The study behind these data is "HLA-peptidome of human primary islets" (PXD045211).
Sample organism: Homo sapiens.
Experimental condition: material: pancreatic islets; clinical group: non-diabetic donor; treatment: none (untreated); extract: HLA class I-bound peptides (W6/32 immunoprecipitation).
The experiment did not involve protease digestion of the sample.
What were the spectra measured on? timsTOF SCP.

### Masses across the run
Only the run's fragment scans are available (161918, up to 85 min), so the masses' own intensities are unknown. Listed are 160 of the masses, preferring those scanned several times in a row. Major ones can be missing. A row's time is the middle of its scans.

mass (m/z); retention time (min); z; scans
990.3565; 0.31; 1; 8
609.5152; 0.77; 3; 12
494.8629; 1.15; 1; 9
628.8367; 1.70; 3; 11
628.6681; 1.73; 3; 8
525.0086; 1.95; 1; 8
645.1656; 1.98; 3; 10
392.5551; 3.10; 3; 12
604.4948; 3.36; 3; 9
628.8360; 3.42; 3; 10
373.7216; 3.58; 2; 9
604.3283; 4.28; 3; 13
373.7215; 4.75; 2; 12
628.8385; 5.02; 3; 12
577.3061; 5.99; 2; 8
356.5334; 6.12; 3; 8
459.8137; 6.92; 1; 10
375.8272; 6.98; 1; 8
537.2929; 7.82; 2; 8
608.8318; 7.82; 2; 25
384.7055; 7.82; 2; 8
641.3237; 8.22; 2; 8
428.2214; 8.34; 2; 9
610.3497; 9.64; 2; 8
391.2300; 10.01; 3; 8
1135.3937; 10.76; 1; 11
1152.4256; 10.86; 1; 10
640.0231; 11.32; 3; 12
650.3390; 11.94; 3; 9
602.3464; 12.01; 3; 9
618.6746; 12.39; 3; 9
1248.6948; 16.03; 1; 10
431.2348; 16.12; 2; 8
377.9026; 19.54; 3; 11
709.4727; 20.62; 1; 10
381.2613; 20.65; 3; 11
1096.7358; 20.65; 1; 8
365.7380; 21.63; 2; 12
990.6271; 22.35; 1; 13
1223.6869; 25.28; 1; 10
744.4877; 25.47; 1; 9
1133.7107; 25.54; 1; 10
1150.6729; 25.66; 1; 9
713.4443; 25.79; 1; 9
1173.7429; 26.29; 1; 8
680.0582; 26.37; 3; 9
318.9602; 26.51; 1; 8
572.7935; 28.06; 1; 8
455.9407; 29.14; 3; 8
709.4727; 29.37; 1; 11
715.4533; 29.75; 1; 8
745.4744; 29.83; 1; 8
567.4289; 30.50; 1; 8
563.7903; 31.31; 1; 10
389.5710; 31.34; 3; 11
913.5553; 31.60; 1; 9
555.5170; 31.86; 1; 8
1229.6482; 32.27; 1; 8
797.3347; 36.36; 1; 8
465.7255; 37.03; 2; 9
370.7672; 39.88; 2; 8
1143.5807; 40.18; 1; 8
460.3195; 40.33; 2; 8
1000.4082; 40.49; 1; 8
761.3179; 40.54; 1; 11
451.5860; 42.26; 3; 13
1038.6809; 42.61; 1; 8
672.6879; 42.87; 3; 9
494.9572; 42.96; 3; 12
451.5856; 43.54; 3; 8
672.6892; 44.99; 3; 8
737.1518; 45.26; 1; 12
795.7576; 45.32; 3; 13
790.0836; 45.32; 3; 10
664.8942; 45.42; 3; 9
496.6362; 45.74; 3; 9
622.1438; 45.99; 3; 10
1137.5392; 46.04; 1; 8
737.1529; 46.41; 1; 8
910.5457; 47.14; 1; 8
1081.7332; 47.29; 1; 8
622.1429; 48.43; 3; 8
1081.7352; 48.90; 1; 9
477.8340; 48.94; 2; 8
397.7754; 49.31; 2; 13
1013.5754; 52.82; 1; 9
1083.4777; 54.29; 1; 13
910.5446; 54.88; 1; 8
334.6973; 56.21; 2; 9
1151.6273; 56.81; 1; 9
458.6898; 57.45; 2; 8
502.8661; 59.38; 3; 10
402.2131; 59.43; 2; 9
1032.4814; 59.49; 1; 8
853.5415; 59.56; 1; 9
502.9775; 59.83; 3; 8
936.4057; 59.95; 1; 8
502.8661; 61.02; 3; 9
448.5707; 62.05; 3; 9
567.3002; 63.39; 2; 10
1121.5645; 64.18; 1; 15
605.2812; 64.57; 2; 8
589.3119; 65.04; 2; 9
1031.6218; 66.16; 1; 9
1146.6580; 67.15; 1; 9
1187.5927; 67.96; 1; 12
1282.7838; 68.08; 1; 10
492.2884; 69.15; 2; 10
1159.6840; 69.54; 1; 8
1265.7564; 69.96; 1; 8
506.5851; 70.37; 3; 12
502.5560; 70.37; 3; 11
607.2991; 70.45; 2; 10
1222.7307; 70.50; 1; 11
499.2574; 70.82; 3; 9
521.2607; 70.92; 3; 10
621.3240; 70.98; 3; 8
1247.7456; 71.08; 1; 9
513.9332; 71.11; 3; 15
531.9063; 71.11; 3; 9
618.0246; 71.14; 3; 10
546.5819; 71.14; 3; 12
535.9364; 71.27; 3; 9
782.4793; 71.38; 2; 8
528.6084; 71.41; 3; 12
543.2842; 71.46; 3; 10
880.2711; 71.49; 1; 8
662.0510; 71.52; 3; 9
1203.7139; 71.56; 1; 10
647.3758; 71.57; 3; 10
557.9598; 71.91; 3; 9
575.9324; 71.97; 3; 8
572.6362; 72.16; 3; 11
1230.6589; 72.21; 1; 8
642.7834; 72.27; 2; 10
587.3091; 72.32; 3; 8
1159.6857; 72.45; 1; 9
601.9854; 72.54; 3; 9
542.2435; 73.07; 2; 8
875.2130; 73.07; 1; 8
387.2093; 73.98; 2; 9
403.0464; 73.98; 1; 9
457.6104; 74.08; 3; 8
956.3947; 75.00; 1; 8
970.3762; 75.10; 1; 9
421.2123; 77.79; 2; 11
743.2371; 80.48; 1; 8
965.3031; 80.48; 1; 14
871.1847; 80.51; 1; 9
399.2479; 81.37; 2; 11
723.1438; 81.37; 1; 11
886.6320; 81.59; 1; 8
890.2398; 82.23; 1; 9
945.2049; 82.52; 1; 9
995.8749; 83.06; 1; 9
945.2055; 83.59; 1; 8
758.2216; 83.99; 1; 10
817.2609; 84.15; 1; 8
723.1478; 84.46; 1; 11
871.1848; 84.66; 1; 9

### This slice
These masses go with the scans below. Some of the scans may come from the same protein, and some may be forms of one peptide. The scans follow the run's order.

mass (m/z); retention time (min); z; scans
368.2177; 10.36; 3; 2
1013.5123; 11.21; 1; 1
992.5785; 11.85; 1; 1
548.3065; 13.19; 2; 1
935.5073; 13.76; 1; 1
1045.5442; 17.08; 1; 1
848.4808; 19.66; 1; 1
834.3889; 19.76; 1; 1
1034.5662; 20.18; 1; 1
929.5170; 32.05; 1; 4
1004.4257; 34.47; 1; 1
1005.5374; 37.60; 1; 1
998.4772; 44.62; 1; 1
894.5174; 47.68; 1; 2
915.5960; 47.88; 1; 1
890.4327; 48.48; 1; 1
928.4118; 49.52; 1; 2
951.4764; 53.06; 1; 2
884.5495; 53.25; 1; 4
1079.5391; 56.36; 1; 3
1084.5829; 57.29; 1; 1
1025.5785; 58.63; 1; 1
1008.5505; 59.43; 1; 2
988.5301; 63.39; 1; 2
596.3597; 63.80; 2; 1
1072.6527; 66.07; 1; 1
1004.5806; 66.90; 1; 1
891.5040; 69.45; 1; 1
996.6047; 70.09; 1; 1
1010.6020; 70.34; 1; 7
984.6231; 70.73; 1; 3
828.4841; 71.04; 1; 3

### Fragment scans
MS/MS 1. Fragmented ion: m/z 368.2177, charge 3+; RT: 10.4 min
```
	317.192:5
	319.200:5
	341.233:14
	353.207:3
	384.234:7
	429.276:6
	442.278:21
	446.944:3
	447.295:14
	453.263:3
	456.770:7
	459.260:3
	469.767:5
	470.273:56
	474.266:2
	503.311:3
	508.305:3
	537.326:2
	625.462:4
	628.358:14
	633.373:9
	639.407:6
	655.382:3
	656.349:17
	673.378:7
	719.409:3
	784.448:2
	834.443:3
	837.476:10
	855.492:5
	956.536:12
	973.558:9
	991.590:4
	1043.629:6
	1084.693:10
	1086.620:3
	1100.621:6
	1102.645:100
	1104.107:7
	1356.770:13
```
Call: RLAEWKATK
Match confidence: near certain, 99%
Lower-ranked matches: none
From: Phosducin-like protein 3 (PDCL3, Q9H2J4)
Fragment ions: 1102.65 parent, 470.27 b4, 442.28 a4, 656.35 b5, 628.36 a5, 341.23 b3, 447.30 y4, 956.54 b8, 837.48 b7-H2O, 633.37 y5, 429.28 y4-H2O, 317.19 y5 2+, 319.20 y3, 855.49 b7, 469.77 b8-H2O 2+, 784.45 b6

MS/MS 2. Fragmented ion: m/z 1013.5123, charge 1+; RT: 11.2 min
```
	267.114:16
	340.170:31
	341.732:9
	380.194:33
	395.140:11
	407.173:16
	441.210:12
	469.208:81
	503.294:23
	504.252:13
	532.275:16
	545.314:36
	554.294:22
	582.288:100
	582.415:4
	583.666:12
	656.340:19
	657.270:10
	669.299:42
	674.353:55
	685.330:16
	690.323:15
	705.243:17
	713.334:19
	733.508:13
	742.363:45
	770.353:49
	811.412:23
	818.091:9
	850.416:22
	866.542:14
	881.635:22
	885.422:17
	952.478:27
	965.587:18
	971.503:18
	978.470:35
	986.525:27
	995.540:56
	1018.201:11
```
Call: TTHEIMGPK
Match confidence: near certain, 99%
Lower-ranked matches: none
From: Phosphatidylinositol-binding clathrin assembly protein (PICALM, Q13492)
Fragment ions: 582.29 b5, 469.21 b4, 674.35 y6, 770.35 b7, 742.36 a7, 545.31 y5, 380.19 internal-HEI, 340.17 b3, 811.41 y7, 554.29 a5, 656.34 y6-H2O, 713.33 b6, 685.33 a6, 441.21 a4

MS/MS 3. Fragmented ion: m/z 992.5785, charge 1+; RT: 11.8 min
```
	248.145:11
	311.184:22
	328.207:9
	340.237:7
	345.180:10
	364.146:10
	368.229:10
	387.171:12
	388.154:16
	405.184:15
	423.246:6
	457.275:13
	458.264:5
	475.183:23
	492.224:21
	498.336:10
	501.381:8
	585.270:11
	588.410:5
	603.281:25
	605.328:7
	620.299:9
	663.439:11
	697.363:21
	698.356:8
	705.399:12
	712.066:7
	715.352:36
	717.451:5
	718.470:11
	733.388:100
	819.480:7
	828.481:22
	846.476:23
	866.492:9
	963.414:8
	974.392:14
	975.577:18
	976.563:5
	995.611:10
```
Call: QFESKIIK
Match confidence: very likely, 95%
Lower-ranked matches: none
From: E3 ubiquitin-protein ligase makorin-1 (MKRN1, Q9UHC7)
Fragment ions: 733.39 b6, 603.28 b5-NH3, 846.48 b7, 475.18 b4-NH3, 828.48 b7-H2O, 492.22 b4, 975.58 parent-NH3, 405.18 b3, 705.40 a6, 248.15 a2, 364.15 internal-FES, 345.18 internal-ESK, 620.30 b5, 501.38 y4, 588.41 y5, 717.45 y6, 458.26 internal-ESKI

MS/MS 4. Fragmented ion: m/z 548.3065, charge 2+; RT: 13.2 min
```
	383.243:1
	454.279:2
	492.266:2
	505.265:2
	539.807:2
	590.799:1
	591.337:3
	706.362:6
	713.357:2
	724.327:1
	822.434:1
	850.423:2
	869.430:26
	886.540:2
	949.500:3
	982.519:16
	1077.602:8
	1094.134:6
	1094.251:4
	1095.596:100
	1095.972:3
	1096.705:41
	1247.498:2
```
Call: ILYDHAHVK
Match confidence: near certain, 99%
Lower-ranked matches: none
From: Ornithine decarboxylase (ODC1, P11926)
Fragment ions: 1095.60 parent, 869.43 y7, 982.52 y8, 706.36 y6, 591.34 y5, 949.50 b8, 713.36 b6, 850.42 b7, 454.28 y4, 505.27 b4, 383.24 y3, 822.43 a7

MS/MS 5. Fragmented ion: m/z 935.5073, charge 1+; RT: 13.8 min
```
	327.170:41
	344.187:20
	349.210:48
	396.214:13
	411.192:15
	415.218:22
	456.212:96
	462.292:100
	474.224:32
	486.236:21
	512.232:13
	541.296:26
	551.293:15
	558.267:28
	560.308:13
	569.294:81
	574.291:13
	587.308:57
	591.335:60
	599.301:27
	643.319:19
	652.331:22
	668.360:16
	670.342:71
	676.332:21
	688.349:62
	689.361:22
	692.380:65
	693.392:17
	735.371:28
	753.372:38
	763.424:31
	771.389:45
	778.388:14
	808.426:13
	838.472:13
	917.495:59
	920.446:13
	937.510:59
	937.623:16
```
Call: ATATELTTK
Match confidence: near certain, 99%
Lower-ranked matches: none
From: E3 ubiquitin-protein ligase makorin-1 (MKRN1, Q9UHC7) (or a close relative)
Fragment ions: 462.29 y4, 456.21 b5-H2O, 569.29 b6-H2O, 670.34 b7-H2O, 692.38 y6, 688.35 b7, 591.34 y5, 917.50 parent-H2O, 587.31 b6, 349.21 y3, 771.39 b8-H2O, 327.17 b4-H2O, 474.22 b5, 763.42 y7, 415.22 internal-ATEL, 689.36 b7 M+1, 344.19 internal-TEL, 693.39 y6 M+1

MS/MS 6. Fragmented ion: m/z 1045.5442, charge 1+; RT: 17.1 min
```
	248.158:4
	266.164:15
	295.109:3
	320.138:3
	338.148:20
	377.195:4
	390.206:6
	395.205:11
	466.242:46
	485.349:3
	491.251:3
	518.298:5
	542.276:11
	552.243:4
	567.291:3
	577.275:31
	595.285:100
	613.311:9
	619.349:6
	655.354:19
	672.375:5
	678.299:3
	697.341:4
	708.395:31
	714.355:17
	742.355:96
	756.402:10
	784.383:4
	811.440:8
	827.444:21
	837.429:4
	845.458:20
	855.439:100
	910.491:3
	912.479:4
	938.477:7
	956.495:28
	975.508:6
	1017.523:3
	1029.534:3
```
Call: AEHKEFITA
Match confidence: near certain, 99%
Lower-ranked matches: none
From: RRP12-like protein (RRP12, Q5JTH9)
Fragment ions: 855.44 b7, 595.29 b5, 742.36 b6, 466.24 b4, 577.28 b5-H2O, 708.40 y6, 956.50 b8, 827.44 y7-H2O, 338.15 b3, 845.46 y7, 714.36 a6, 266.16 internal-HK, 542.28 internal-HKEF, 395.21 internal-EHK, 938.48 b8-H2O, 390.21 internal-EFI, 518.30 internal-KEFI, 837.43 b7-H2O, 377.20 internal-EHK-H2O, 567.29 a5, 491.25 internal-EFIT

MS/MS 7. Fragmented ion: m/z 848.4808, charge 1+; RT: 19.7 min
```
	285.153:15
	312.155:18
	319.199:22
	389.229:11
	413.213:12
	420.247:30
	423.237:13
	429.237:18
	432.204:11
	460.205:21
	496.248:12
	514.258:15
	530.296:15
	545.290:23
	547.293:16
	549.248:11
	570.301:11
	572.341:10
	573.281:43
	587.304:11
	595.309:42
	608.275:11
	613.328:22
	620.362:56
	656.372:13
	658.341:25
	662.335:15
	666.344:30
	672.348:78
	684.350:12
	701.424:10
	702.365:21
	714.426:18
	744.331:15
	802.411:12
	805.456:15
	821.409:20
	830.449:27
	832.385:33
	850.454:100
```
Call: VETVTTAK
Match confidence: near certain, 99%
Lower-ranked matches: none
From: Methionine--tRNA ligase, cytoplasmic (MARS1, P56192)
Fragment ions: 620.36 y6, 420.25 y4, 613.33 b6-H2O, 319.20 y3, 702.37 b7, 429.24 b4, 684.35 b7-H2O

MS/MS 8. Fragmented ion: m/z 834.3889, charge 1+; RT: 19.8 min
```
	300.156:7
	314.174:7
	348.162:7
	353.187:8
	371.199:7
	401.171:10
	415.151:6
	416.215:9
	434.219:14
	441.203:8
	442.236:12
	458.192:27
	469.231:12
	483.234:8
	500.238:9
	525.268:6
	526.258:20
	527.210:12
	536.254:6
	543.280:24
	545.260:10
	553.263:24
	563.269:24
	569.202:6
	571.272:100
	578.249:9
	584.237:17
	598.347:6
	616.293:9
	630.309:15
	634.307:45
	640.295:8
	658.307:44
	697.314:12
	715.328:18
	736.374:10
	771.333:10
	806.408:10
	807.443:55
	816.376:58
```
Call: AEAEGLSGT
Match confidence: near certain, 99%
Lower-ranked matches: none
From: Prenylated Rab acceptor protein 1 (RABAC1, Q9UI14)
Fragment ions: 571.27 b6, 816.38 parent-H2O, 634.31 y7, 658.31 b7, 458.19 b5, 543.28 a6, 553.26 b6-H2O, 563.27 y6, 715.33 b8, 630.31 a7, 434.22 y5, 697.31 b8-H2O, 401.17 b4, 545.26 y6-H2O, 416.22 y5-H2O, 616.29 y7-H2O, 640.30 b7-H2O, 371.20 internal-AEGL, 300.16 internal-EGL

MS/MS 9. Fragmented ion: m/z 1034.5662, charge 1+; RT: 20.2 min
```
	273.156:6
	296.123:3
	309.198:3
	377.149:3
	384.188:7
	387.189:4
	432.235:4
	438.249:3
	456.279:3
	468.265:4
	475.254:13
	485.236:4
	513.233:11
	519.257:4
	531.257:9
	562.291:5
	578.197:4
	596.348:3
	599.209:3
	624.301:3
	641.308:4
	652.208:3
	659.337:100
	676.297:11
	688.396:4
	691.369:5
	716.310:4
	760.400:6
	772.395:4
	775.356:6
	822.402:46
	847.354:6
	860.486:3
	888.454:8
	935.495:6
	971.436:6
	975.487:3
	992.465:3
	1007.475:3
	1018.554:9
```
Call: VLYPSAQEK
Match confidence: near certain, 99%
Lower-ranked matches: none
From: 2',5'-phosphodiesterase 12 (PDE12, Q6L8Q7)
Fragment ions: 659.34 y6, 822.40 y7, 475.25 y4, 513.23 internal-PSAQE, 888.45 b8, 384.19 internal-PSAQ, 935.50 y8, 562.29 y5

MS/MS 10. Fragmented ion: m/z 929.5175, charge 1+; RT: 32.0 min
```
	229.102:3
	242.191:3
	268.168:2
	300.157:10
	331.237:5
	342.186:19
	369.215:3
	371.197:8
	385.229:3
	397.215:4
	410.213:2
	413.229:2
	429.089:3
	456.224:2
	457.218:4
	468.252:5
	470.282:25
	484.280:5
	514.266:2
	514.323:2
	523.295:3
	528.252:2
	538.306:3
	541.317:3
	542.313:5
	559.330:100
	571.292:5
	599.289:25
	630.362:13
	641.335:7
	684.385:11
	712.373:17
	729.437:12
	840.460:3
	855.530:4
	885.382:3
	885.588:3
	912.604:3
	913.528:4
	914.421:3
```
Call: AEVAPMLKA
Match confidence: near certain, 99%
Lower-ranked matches: none
From: Kelch-like protein 21 (KLHL21, Q9UJP4)
Fragment ions: 559.33 y5, 470.28 internal-PMLK, 599.29 b6, 342.19 internal-PML, 712.37 b7, 630.36 y6, 729.44 y7, 684.39 a7, 300.16 b3, 371.20 b4, 331.24 y3, 571.29 a6, 468.25 b5, 397.22 internal-EVAP, 229.10 internal-PM, 840.46 b8, 242.19 internal-LK, 413.23 internal-APML, 268.17 internal-VAP

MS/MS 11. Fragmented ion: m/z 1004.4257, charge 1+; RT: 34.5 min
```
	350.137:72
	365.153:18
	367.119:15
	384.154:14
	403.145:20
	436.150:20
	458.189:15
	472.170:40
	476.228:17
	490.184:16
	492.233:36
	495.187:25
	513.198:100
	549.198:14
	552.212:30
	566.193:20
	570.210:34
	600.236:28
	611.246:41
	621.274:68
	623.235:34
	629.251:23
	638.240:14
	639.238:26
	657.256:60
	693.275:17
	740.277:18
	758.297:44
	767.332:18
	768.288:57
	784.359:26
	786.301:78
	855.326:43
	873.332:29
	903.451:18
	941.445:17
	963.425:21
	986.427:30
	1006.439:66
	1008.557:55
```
Call: YGYEGSESI
Match confidence: near certain, 99%
Lower-ranked matches: none
From: Cadherin-5 (CDH5, P33151)
Fragment ions: 513.20 b4, 786.30 b7, 350.14 internal-GYE, 621.27 y6, 657.26 b6, 768.29 b7-H2O, 758.30 a7, 855.33 b8-H2O, 492.23 y5, 570.21 b5, 986.43 parent-H2O, 552.21 b5-H2O, 873.33 b8, 639.24 b6-H2O, 784.36 y7, 495.19 b4-H2O, 629.25 a6, 403.15 internal-EGSE, 384.15 b3

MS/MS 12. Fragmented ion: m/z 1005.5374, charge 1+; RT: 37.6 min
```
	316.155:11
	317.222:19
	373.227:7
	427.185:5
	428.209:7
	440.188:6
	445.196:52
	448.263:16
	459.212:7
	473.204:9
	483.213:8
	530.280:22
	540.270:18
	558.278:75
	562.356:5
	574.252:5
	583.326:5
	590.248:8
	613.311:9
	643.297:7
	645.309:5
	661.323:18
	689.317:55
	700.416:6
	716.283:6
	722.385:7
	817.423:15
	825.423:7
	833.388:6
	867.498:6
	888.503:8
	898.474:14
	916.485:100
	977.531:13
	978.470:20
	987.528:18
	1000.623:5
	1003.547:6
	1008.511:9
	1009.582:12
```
Call: SEVELMKVA
Match confidence: near certain, 99%
Lower-ranked matches: none
From: Ornithine decarboxylase (ODC1, P11926)
Fragment ions: 916.49 b8, 558.28 b5, 689.32 b6, 445.20 b4, 530.28 a5, 317.22 y3, 987.53 parent-H2O, 661.32 a6, 540.27 b5-H2O, 448.26 y4, 817.42 b7, 898.47 b8-H2O, 316.16 b3, 888.50 a8, 373.23 internal-LMK, 427.19 b4-H2O

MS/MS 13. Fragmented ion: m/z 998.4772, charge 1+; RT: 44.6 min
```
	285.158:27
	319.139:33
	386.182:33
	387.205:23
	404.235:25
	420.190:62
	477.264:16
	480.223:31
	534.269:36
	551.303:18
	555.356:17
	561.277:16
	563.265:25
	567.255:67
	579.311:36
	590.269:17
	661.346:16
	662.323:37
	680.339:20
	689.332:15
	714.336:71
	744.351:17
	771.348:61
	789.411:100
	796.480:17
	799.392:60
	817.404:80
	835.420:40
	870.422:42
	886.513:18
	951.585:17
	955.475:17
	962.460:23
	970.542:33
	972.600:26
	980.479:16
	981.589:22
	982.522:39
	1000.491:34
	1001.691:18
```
Call: GAVGFFTHY
Match confidence: near certain, 99%
Lower-ranked matches: none
From: Pecanex-like protein 3 (PCNX3, Q9H6A9)
Fragment ions: 789.41 a8, 817.40 b8, 714.34 y5, 567.26 y4, 420.19 y3, 771.35 y6, 799.39 b8-H2O, 870.42 y7, 662.32 b7-H2O, 579.31 b6, 319.14 y2, 386.18 internal-FTH, 285.16 b4, 680.34 b7, 551.30 a6, 561.28 b6-H2O, 980.48 parent-H2O

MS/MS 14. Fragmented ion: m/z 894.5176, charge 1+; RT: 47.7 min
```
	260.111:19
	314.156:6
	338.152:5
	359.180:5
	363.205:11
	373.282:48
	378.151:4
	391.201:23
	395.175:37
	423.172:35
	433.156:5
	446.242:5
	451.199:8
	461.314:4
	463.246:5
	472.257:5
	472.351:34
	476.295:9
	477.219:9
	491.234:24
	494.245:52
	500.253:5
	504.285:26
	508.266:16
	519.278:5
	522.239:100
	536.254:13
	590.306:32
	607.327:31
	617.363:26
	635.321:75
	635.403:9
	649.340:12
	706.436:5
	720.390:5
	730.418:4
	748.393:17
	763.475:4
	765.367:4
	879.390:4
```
Call: MGAYVLLK
Match confidence: near certain, 99%
Lower-ranked matches: none
From: Signal peptidase complex catalytic subunit SEC11C (SEC11C, Q9BY50)
Fragment ions: 522.24 b5, 635.32 b6, 494.25 a5, 373.28 y3, 395.18 a4, 423.17 b4, 472.35 y4, 607.33 a6, 391.20 internal-GAYV, 260.11 b3, 748.39 b7, 635.40 y5, 706.44 y6, 763.48 y7

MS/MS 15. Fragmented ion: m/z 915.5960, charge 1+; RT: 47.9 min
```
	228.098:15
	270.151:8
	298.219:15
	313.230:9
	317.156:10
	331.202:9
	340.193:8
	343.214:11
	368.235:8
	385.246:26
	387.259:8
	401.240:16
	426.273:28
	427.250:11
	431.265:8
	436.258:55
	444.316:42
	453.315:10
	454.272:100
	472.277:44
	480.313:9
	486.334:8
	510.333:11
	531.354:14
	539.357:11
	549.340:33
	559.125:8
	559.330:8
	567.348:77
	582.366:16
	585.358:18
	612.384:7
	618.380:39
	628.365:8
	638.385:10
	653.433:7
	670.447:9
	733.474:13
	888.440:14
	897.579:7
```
Call: ALLSSILAK
Match confidence: near certain, 99%
Lower-ranked matches: none
From: Ragulator complex protein LAMTOR1 (LAMTOR1, Q6IAA8)
Fragment ions: 454.27 b5-H2O, 567.35 b6-H2O, 472.28 b5, 444.32 y4, 618.38 y6, 385.25 b4, 585.36 b6, 401.24 internal-LLSS, 298.22 b3, 531.35 y5, 897.58 parent-H2O

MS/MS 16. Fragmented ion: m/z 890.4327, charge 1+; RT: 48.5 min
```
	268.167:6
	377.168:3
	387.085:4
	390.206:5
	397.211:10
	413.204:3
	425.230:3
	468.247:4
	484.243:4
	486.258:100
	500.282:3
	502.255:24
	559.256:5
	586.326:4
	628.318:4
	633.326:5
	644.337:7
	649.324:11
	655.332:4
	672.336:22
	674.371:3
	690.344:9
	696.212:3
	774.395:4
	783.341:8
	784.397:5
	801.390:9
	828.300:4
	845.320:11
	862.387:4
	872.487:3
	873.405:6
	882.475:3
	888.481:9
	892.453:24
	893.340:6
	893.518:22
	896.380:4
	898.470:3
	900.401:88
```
Call: AEGFPGLEA
Match confidence: near certain, 99%
Lower-ranked matches: none
From: Prominin-2 (PROM2, Q8N271)
Fragment ions: 486.26 y5, 672.34 b7, 397.21 internal-PGLE, 801.39 b8, 690.34 y7, 644.34 a7, 268.17 internal-PGL, 873.41 parent-NH3, 559.26 b6, 633.33 y6, 468.25 y5-H2O

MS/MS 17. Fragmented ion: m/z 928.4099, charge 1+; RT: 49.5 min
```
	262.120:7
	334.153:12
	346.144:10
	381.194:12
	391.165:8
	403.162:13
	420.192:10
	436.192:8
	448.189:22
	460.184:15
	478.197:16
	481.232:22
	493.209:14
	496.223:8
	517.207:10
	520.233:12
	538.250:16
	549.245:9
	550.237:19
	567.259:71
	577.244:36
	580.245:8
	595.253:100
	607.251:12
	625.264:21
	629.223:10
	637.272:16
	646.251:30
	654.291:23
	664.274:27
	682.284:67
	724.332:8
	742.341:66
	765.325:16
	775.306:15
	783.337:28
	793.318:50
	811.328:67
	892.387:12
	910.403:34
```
Call: GEFGGFSEV
Match confidence: very likely, 95%
Lower-ranked matches: none
From: Aftiphilin (AFTPH, Q6ULP2)
Fragment ions: 595.25 b6, 567.26 a6, 682.28 b7, 811.33 b8, 742.34 y7, 793.32 b8-H2O, 577.24 b6-H2O, 910.40 parent-H2O, 783.34 a8, 664.27 b7-H2O, 654.29 a7, 448.19 b5, 481.23 y4, 538.25 y5, 520.23 y5-H2O, 420.19 a5, 391.17 b4, 724.33 y7-H2O, 262.12 internal-FGG

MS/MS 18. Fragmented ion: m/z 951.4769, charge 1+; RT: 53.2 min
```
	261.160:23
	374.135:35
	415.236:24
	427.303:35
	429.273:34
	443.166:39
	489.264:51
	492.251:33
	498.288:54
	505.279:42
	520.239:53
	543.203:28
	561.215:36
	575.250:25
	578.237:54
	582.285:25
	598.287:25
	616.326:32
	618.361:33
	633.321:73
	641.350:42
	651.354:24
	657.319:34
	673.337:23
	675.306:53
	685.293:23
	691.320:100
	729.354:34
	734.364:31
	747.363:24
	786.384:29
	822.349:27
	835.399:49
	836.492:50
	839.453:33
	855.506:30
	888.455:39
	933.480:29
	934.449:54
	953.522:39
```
Call: FLLDGSNSV
Match confidence: near certain, 99%
Lower-ranked matches: none
From: von Willebrand factor A domain-containing protein 2 (VWA2, Q5GFL6)
Fragment ions: 691.32 y7, 633.32 b6, 578.24 y6, 934.45 parent-NH3, 489.26 b4, 561.22 y6-NH3, 729.35 b7-H2O, 747.36 b7, 261.16 b2

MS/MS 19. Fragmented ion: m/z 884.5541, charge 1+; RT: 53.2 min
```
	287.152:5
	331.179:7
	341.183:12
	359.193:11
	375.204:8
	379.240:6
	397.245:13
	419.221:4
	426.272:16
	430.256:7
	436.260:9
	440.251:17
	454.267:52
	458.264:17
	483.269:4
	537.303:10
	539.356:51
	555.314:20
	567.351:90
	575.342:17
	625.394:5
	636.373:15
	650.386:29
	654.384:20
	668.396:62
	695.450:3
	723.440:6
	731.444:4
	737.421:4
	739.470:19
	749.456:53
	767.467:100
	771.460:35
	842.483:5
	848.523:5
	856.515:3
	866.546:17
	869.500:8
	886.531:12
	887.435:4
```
Call: IPVSGITVV
Match confidence: very likely, 95%
Lower-ranked matches: none
From: Grainyhead-like protein 2 homolog (GRHL2, Q6ISB3)
Fragment ions: 767.47 b8, 567.35 b6, 668.40 b7, 749.46 b8-H2O, 454.27 b5, 539.36 a6, 771.46 y8, 650.39 b7-H2O, 555.31 internal-PVSGIT, 739.47 a8, 575.34 y6, 426.27 a5, 397.25 b4, 341.18 internal-PVSG, 359.19 internal-SGIT, 436.26 b5-H2O

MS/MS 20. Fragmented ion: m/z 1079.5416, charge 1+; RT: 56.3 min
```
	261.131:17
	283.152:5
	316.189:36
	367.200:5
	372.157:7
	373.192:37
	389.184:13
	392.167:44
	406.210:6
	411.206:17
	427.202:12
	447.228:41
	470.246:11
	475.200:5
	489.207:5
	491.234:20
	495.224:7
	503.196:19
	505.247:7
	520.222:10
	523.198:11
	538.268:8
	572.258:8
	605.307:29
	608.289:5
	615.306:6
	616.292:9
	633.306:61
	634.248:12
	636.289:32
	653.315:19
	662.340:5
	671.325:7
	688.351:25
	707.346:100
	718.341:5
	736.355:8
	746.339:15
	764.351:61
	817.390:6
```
Call: MLQPYMPTV
Match confidence: near certain, 99%
Lower-ranked matches: none
From: Methionine--tRNA ligase, cytoplasmic (MARS1, P56192)
Fragment ions: 707.35 y6, 764.35 b6, 633.31 b5, 392.17 internal-PYM, 447.23 y4, 373.19 b3, 316.19 y3, 605.31 a5, 746.34 b6-H2O, 389.18 internal-QPY, 470.25 b4, 520.22 internal-QPYM, 736.36 a6, 817.39 y7-H2O, 615.31 b5-H2O

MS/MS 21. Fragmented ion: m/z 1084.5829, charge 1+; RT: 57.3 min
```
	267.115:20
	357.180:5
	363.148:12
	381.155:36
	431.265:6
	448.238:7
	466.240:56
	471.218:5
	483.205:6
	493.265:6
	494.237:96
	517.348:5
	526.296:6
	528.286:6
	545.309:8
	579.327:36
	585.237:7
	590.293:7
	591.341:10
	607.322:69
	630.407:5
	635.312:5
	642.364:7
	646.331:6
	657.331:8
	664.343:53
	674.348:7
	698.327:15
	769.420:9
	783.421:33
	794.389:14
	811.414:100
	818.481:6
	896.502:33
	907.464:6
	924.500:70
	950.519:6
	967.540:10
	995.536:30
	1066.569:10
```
Call: HENILGFIAA
Match confidence: near certain, 99%
Lower-ranked matches: none
From: Bone morphogenetic protein receptor type-1A (BMPR1A, P36894) (or a close relative)
Fragment ions: 811.41 b7, 494.24 b4, 924.50 b8, 607.32 b5, 466.24 a4, 664.34 b6, 381.16 b3, 579.33 a5, 783.42 a7, 896.50 a8, 995.54 b9, 794.39 b7-NH3, 967.54 a9, 1066.57 parent-H2O, 590.29 b5-NH3, 907.46 b8-NH3, 818.48 y8, 646.33 b6-H2O, 431.27 internal-ILGF, 357.18 internal-ENI

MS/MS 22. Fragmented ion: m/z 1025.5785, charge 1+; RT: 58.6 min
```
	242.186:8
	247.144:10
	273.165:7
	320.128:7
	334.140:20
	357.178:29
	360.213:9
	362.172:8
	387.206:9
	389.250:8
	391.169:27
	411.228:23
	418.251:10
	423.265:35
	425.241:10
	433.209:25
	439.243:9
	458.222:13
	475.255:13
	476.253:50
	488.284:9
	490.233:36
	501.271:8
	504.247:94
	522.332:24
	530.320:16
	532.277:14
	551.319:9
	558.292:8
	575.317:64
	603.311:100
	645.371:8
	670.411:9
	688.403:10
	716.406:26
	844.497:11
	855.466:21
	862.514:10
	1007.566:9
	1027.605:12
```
Call: GIADFVLKY
Match confidence: near certain, 99%
Lower-ranked matches: none
From: E3 ubiquitin-protein ligase RNFT2 (RNFT2, Q96EX2)
Fragment ions: 603.31 b6, 504.25 b5, 575.32 a6, 476.25 a5, 423.27 y3, 357.18 b4, 716.41 b7, 433.21 internal-ADFV, 522.33 y4, 855.47 y7, 334.14 internal-ADF, 475.26 internal-DFVL, 844.50 b8, 247.14 internal-FV, 688.40 a7, 1007.57 parent-H2O, 242.19 internal-LK, 362.17 internal-DFV

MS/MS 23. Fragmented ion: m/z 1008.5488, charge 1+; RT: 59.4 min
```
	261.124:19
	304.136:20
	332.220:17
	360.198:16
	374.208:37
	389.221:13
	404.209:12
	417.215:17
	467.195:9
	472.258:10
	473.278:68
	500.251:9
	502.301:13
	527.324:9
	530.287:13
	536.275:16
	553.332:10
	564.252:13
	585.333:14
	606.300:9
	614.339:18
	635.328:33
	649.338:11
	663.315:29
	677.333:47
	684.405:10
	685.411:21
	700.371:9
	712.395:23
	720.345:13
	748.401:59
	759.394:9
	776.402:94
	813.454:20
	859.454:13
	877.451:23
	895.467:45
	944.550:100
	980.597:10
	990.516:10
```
Call: LPYVGM(+15.99)VTI
Match confidence: near certain, 99%
Lower-ranked matches: none
From: Signal peptidase complex catalytic subunit SEC11C (SEC11C, Q9BY50)
Fragment ions: 944.55 parent-CH4SO, 776.40 b7, 473.28 b4, 748.40 a7, 677.33 b6, 895.47 y8, 374.21 b3, 663.32 internal-PYVGM(+15.99)V, 877.45 b8, 712.40 b7-CH4SO, 304.14 internal-VGM(+15.99), 813.45 b8-CH4SO, 261.12 internal-PY, 417.22 internal-PYVG, 332.22 y3, 360.20 internal-PYV, 536.28 y5, 564.25 internal-PYVGM(+15.99), 649.34 a6, 467.20 internal-YVGM(+15.99)

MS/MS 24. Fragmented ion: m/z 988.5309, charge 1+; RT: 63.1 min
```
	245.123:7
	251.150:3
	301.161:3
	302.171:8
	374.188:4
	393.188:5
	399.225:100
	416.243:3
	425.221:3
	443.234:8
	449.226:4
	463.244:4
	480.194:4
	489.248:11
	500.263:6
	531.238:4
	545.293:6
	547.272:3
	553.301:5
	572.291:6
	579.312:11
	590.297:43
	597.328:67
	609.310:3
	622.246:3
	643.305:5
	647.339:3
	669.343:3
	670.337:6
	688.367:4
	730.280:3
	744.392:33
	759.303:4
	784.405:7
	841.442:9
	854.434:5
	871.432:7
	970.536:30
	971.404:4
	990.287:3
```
Call: FPFPTPPSV
Match confidence: near certain, 99%
Lower-ranked matches: none
From: Probable ATP-dependent RNA helicase DHX37 (DHX37, Q8IY37)
Fragment ions: 399.23 y4, 597.33 y6, 590.30 b5, 744.39 y7, 579.31 y6-H2O, 489.25 b4, 841.44 y8, 302.17 y3, 443.23 internal-PFPT, 871.43 b8, 245.12 b2, 784.41 b7, 572.29 b5-H2O, 500.26 y5, 669.34 b6-H2O

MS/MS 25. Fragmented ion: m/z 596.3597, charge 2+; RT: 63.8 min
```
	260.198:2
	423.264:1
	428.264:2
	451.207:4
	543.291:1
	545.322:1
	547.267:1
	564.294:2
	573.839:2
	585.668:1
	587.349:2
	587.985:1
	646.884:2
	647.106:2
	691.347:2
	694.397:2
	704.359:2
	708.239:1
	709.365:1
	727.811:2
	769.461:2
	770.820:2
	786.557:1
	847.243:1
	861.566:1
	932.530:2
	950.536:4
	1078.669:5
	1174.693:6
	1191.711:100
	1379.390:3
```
Call: KLWDLLYKL
Match confidence: very likely, 90%
Lower-ranked matches: none
From: Pecanex-like protein 3 (PCNX3, Q9H6A9)
Fragment ions: 1191.71 parent, 950.54 y7, 587.35 parent-H2O 2+, 932.53 b7, 769.46 b6, 260.20 y2, 428.26 b3, 423.26 y3, 543.29 b4

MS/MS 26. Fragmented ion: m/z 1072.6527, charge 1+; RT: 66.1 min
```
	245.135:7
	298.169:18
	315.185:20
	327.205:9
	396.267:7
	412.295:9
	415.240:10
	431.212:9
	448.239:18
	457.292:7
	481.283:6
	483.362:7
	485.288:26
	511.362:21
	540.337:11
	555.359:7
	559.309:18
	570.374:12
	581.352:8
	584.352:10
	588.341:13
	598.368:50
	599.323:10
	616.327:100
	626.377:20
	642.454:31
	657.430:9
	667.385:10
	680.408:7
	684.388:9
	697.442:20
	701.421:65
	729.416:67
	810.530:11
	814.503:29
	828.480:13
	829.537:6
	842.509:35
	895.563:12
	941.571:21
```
Call: MIWKGLIVL
Match confidence: very likely, 90%
Lower-ranked matches: none
From: Signal peptidase complex catalytic subunit SEC11C (SEC11C, Q9BY50)
Fragment ions: 616.33 b5, 729.42 b6, 701.42 a6, 842.51 b7, 642.45 y6, 814.50 a7, 485.29 internal-IWKG, 941.57 b8, 559.31 b4, 588.34 a5, 599.32 b5-NH3, 412.30 internal-KGLI, 431.21 b3, 245.14 b2

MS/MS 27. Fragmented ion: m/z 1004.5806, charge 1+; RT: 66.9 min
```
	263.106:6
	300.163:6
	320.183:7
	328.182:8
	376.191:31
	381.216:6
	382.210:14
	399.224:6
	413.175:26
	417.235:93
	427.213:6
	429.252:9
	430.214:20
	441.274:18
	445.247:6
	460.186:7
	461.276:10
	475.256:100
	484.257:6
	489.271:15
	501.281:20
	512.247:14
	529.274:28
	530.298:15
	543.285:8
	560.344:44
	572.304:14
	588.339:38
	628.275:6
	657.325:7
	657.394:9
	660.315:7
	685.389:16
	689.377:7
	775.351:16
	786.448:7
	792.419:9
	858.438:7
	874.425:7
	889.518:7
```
Call: VIFDLPTTV
Match confidence: near certain, 98%
Lower-ranked matches: none
From: Katanin-interacting protein (KATNIP, O60303)
Fragment ions: 475.26 b4, 417.24 y4, 560.34 a5, 588.34 b5, 376.19 internal-IFD, 685.39 b6, 489.27 internal-IFDL, 657.39 a6, 792.42 y7, 786.45 b7, 320.18 y3, 263.11 internal-FD, 427.21 internal-DLPT, 399.22 y4-H2O
Another precursor seems to contribute: FPANVMDVI, 1+, precursor 1005.52. Ions: 430.21 b4, 529.27 b5, 660.32 b6, 775.35 b7, 858.44 y8, 874.43 b8

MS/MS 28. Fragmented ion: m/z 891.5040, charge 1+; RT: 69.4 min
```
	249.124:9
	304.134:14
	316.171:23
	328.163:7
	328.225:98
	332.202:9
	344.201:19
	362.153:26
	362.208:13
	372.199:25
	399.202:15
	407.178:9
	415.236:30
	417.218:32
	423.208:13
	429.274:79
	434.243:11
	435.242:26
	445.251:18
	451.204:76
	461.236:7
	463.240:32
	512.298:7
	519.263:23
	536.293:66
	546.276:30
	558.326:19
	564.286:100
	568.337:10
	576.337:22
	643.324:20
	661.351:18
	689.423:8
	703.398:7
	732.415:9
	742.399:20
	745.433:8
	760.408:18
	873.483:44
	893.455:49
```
Call: MAIFTPVI
Match confidence: near certain, 99%
Lower-ranked matches: none
From: Solute carrier family 41 member 3 (SLC41A3, Q96GZ6)
Fragment ions: 564.29 b5, 328.23 y3, 429.27 y4, 536.29 a5, 873.48 parent-H2O, 463.24 b4, 546.28 b5-H2O, 435.24 a4, 316.17 b3, 576.34 y5, 643.32 b6-H2O, 742.40 b7-H2O, 558.33 y5-H2O, 344.20 internal-IFT-H2O, 661.35 b6, 760.41 b7, 445.25 internal-FTPV, 362.21 internal-IFT, 249.12 internal-FT, 732.42 a7, 332.20 internal-AIF, 689.42 y6

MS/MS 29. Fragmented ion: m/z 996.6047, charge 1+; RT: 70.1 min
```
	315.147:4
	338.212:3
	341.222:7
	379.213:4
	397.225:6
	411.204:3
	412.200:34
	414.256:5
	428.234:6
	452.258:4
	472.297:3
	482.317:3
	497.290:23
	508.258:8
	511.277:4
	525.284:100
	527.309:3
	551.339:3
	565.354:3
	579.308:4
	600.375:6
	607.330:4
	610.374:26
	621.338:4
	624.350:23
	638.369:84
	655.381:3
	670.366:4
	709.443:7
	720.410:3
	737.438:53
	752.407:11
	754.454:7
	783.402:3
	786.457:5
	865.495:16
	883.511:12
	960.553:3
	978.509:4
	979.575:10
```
Call: LPWQIVQI
Match confidence: near certain, 99%
Lower-ranked matches: none
From: DNA polymerase epsilon catalytic subunit A (POLE, Q07864)
Fragment ions: 525.28 b4, 638.37 b5, 737.44 b6, 412.20 internal-PWQ, 610.37 a5, 497.29 a4, 624.35 internal-PWQIV, 865.50 b7, 883.51 y7, 752.41 internal-PWQIVQ, 508.26 b4-NH3, 709.44 a6, 341.22 y3-H2O, 600.38 y5, 397.23 b3, 428.23 internal-WQI, 786.46 y6, 621.34 b5-NH3, 315.15 internal-WQ, 720.41 b6-NH3

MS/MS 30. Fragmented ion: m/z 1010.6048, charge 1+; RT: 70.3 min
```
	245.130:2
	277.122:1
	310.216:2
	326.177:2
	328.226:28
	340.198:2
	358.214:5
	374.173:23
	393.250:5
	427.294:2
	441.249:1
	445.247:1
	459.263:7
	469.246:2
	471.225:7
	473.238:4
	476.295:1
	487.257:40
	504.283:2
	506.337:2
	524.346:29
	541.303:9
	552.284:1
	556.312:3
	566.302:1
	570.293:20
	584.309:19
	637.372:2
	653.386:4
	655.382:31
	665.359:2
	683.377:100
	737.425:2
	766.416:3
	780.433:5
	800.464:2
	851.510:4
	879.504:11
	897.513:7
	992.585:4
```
Call: LPFEPVPVI
Match confidence: near certain, 99%
Lower-ranked matches: none
From: Leucine--tRNA ligase, cytoplasmic (LARS1, Q9P2J5)
Fragment ions: 683.38 b6, 487.26 b4, 655.38 a6, 524.35 y5, 328.23 y3, 374.17 internal-PFE, 570.29 internal-PFEPV, 584.31 b5, 879.50 b8, 459.26 a4, 471.23 internal-PFEP, 897.51 y8, 780.43 b7, 358.21 b3, 393.25 internal-PVPV, 653.39 y6, 851.51 a8, 473.24 internal-FEPV, 992.59 parent-H2O, 556.31 a5, 310.22 y3-H2O, 469.25 b4-H2O, 427.29 y4, 245.13 internal-PF, 326.18 internal-EPV, 800.46 y7, 277.12 internal-FE, 566.30 b5-H2O

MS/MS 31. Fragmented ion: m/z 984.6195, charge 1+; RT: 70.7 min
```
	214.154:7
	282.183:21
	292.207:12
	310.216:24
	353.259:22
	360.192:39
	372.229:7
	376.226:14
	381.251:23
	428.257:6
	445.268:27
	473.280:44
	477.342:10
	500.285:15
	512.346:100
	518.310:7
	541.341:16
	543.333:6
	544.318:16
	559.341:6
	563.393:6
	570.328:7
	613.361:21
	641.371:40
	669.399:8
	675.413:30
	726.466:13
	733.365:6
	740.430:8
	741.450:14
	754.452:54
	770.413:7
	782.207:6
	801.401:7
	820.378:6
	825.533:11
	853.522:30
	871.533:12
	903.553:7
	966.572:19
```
Call: LPVYPALVI
Match confidence: near certain, 99%
Lower-ranked matches: none
From: Probable transmembrane reductase CYB561D1 (CYB561D1, Q8N8Q1)
Fragment ions: 512.35 y5, 754.45 b7, 473.28 b4, 641.37 b6, 360.19 internal-PVY, 675.41 y6, 853.52 b8, 310.22 b3, 381.25 internal-PALV, 282.18 internal-PAL, 726.47 a7, 871.53 y8, 825.53 a8, 570.33 b5

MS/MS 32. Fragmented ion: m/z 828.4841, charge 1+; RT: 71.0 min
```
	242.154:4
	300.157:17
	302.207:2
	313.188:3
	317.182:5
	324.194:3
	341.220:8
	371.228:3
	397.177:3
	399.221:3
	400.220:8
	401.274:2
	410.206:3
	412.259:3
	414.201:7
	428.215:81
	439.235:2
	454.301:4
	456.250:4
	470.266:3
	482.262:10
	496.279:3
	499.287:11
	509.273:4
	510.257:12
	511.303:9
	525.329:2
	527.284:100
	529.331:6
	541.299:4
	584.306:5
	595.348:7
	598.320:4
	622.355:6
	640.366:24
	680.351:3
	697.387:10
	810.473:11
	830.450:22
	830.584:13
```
Call: ELGGAVLGL
Match confidence: toss-up, 55%
Lower-ranked matches: DLAAGVGLI (long shot, 25%); EGLGLGIGL (long shot, 5%); AVEGAVVAL (long shot, 5%)
Different peptides fit this precursor.
From: L-fucose kinase (FCSK, Q8N0W3), if the peptide is right
Fragment ions (first sequence): 527.28 b6, 428.22 b5, 640.37 b7, 300.16 b3, 810.47 parent-H2O, 499.29 a6, 697.39 b8, 400.22 a5, 341.22 internal-GAVL, 529.33 y6, 622.36 b7-H2O, 509.27 b6-H2O, 410.21 b5-H2O, 302.21 y3, 401.27 y4

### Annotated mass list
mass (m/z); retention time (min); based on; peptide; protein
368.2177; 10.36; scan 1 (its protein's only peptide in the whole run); RLAEWKATK; PDCL3 (rests on one peptide)
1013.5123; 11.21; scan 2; TTHEIMGPK; PICALM
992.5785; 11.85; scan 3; QFESKIIK; MKRN1
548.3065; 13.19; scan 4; ILYDHAHVK; ODC1
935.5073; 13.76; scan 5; ATATELTTK; MKRN1 (or a close relative)
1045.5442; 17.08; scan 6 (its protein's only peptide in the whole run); AEHKEFITA; RRP12 (rests on one peptide)
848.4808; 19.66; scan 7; VETVTTAK; MARS1
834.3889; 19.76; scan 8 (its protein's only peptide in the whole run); AEAEGLSGT; RABAC1 (rests on one peptide)
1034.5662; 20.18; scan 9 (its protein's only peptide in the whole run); VLYPSAQEK; PDE12 (rests on one peptide)
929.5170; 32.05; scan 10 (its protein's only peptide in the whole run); AEVAPMLKA; KLHL21 (rests on one peptide)
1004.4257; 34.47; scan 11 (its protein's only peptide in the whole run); YGYEGSESI; CDH5 (rests on one peptide)
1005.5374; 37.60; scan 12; SEVELMKVA; ODC1
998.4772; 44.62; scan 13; GAVGFFTHY; PCNX3
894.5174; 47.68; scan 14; MGAYVLLK; SEC11C
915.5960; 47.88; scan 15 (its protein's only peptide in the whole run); ALLSSILAK; LAMTOR1 (rests on one peptide)
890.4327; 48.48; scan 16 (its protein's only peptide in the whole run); AEGFPGLEA; PROM2 (rests on one peptide)
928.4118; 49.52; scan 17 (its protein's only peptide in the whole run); GEFGGFSEV; AFTPH (rests on one peptide)
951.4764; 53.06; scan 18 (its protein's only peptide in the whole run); FLLDGSNSV; VWA2 (rests on one peptide)
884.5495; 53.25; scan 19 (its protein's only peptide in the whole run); IPVSGITVV; GRHL2 (rests on one peptide)
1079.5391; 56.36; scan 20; MLQPYMPTV; MARS1
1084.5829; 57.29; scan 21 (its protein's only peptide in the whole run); HENILGFIAA; BMPR1A (or a close relative) (rests on one peptide)
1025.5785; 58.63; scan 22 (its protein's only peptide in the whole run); GIADFVLKY; RNFT2 (rests on one peptide)
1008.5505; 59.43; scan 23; LPYVGM(+15.99)VTI; SEC11C
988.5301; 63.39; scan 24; FPFPTPPSV; DHX37
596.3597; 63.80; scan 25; KLWDLLYKL; PCNX3
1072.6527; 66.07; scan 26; MIWKGLIVL; SEC11C
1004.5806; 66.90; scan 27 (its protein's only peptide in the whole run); VIFDLPTTV; KATNIP (rests on one peptide)
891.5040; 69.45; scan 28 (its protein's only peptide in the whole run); MAIFTPVI; SLC41A3 (rests on one peptide)
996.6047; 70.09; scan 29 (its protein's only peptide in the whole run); LPWQIVQI; POLE (rests on one peptide)
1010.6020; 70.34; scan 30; LPFEPVPVI; LARS1
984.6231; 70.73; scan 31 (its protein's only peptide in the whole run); LPVYPALVI; CYB561D1 (rests on one peptide)
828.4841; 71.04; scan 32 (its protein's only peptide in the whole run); ELGGAVLGL (uncertain); FCSK, if the peptide is right (rests on one peptide)

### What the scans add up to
- Scans 3 and 5: 2 peptides of E3 ubiquitin-protein ligase makorin-1 (MKRN1, Q9UHC7). These scans cover residues 117-125 and 322-329 of its 482 residues. 1 of the peptides could also come from a close relative.
- Scans 4 and 12: 2 peptides of Ornithine decarboxylase (ODC1, P11926). These scans cover residues 135-143 and 329-337 of its 461 residues.
- Scans 7 and 20: 2 peptides of Methionine--tRNA ligase, cytoplasmic (MARS1, P56192). These scans cover residues 755-763 and 831-838 of its 900 residues.
- Scans 13 and 25: 2 peptides of Pecanex-like protein 3 (PCNX3, Q9H6A9). These scans cover residues 1088-1096 and 1234-1242 of its 2034 residues.
- Scans 14, 23 and 26: 3 peptides of Signal peptidase complex catalytic subunit SEC11C (SEC11C, Q9BY50). These scans cover residues 46-54, 158-166 and 182-189 of its 192 residues.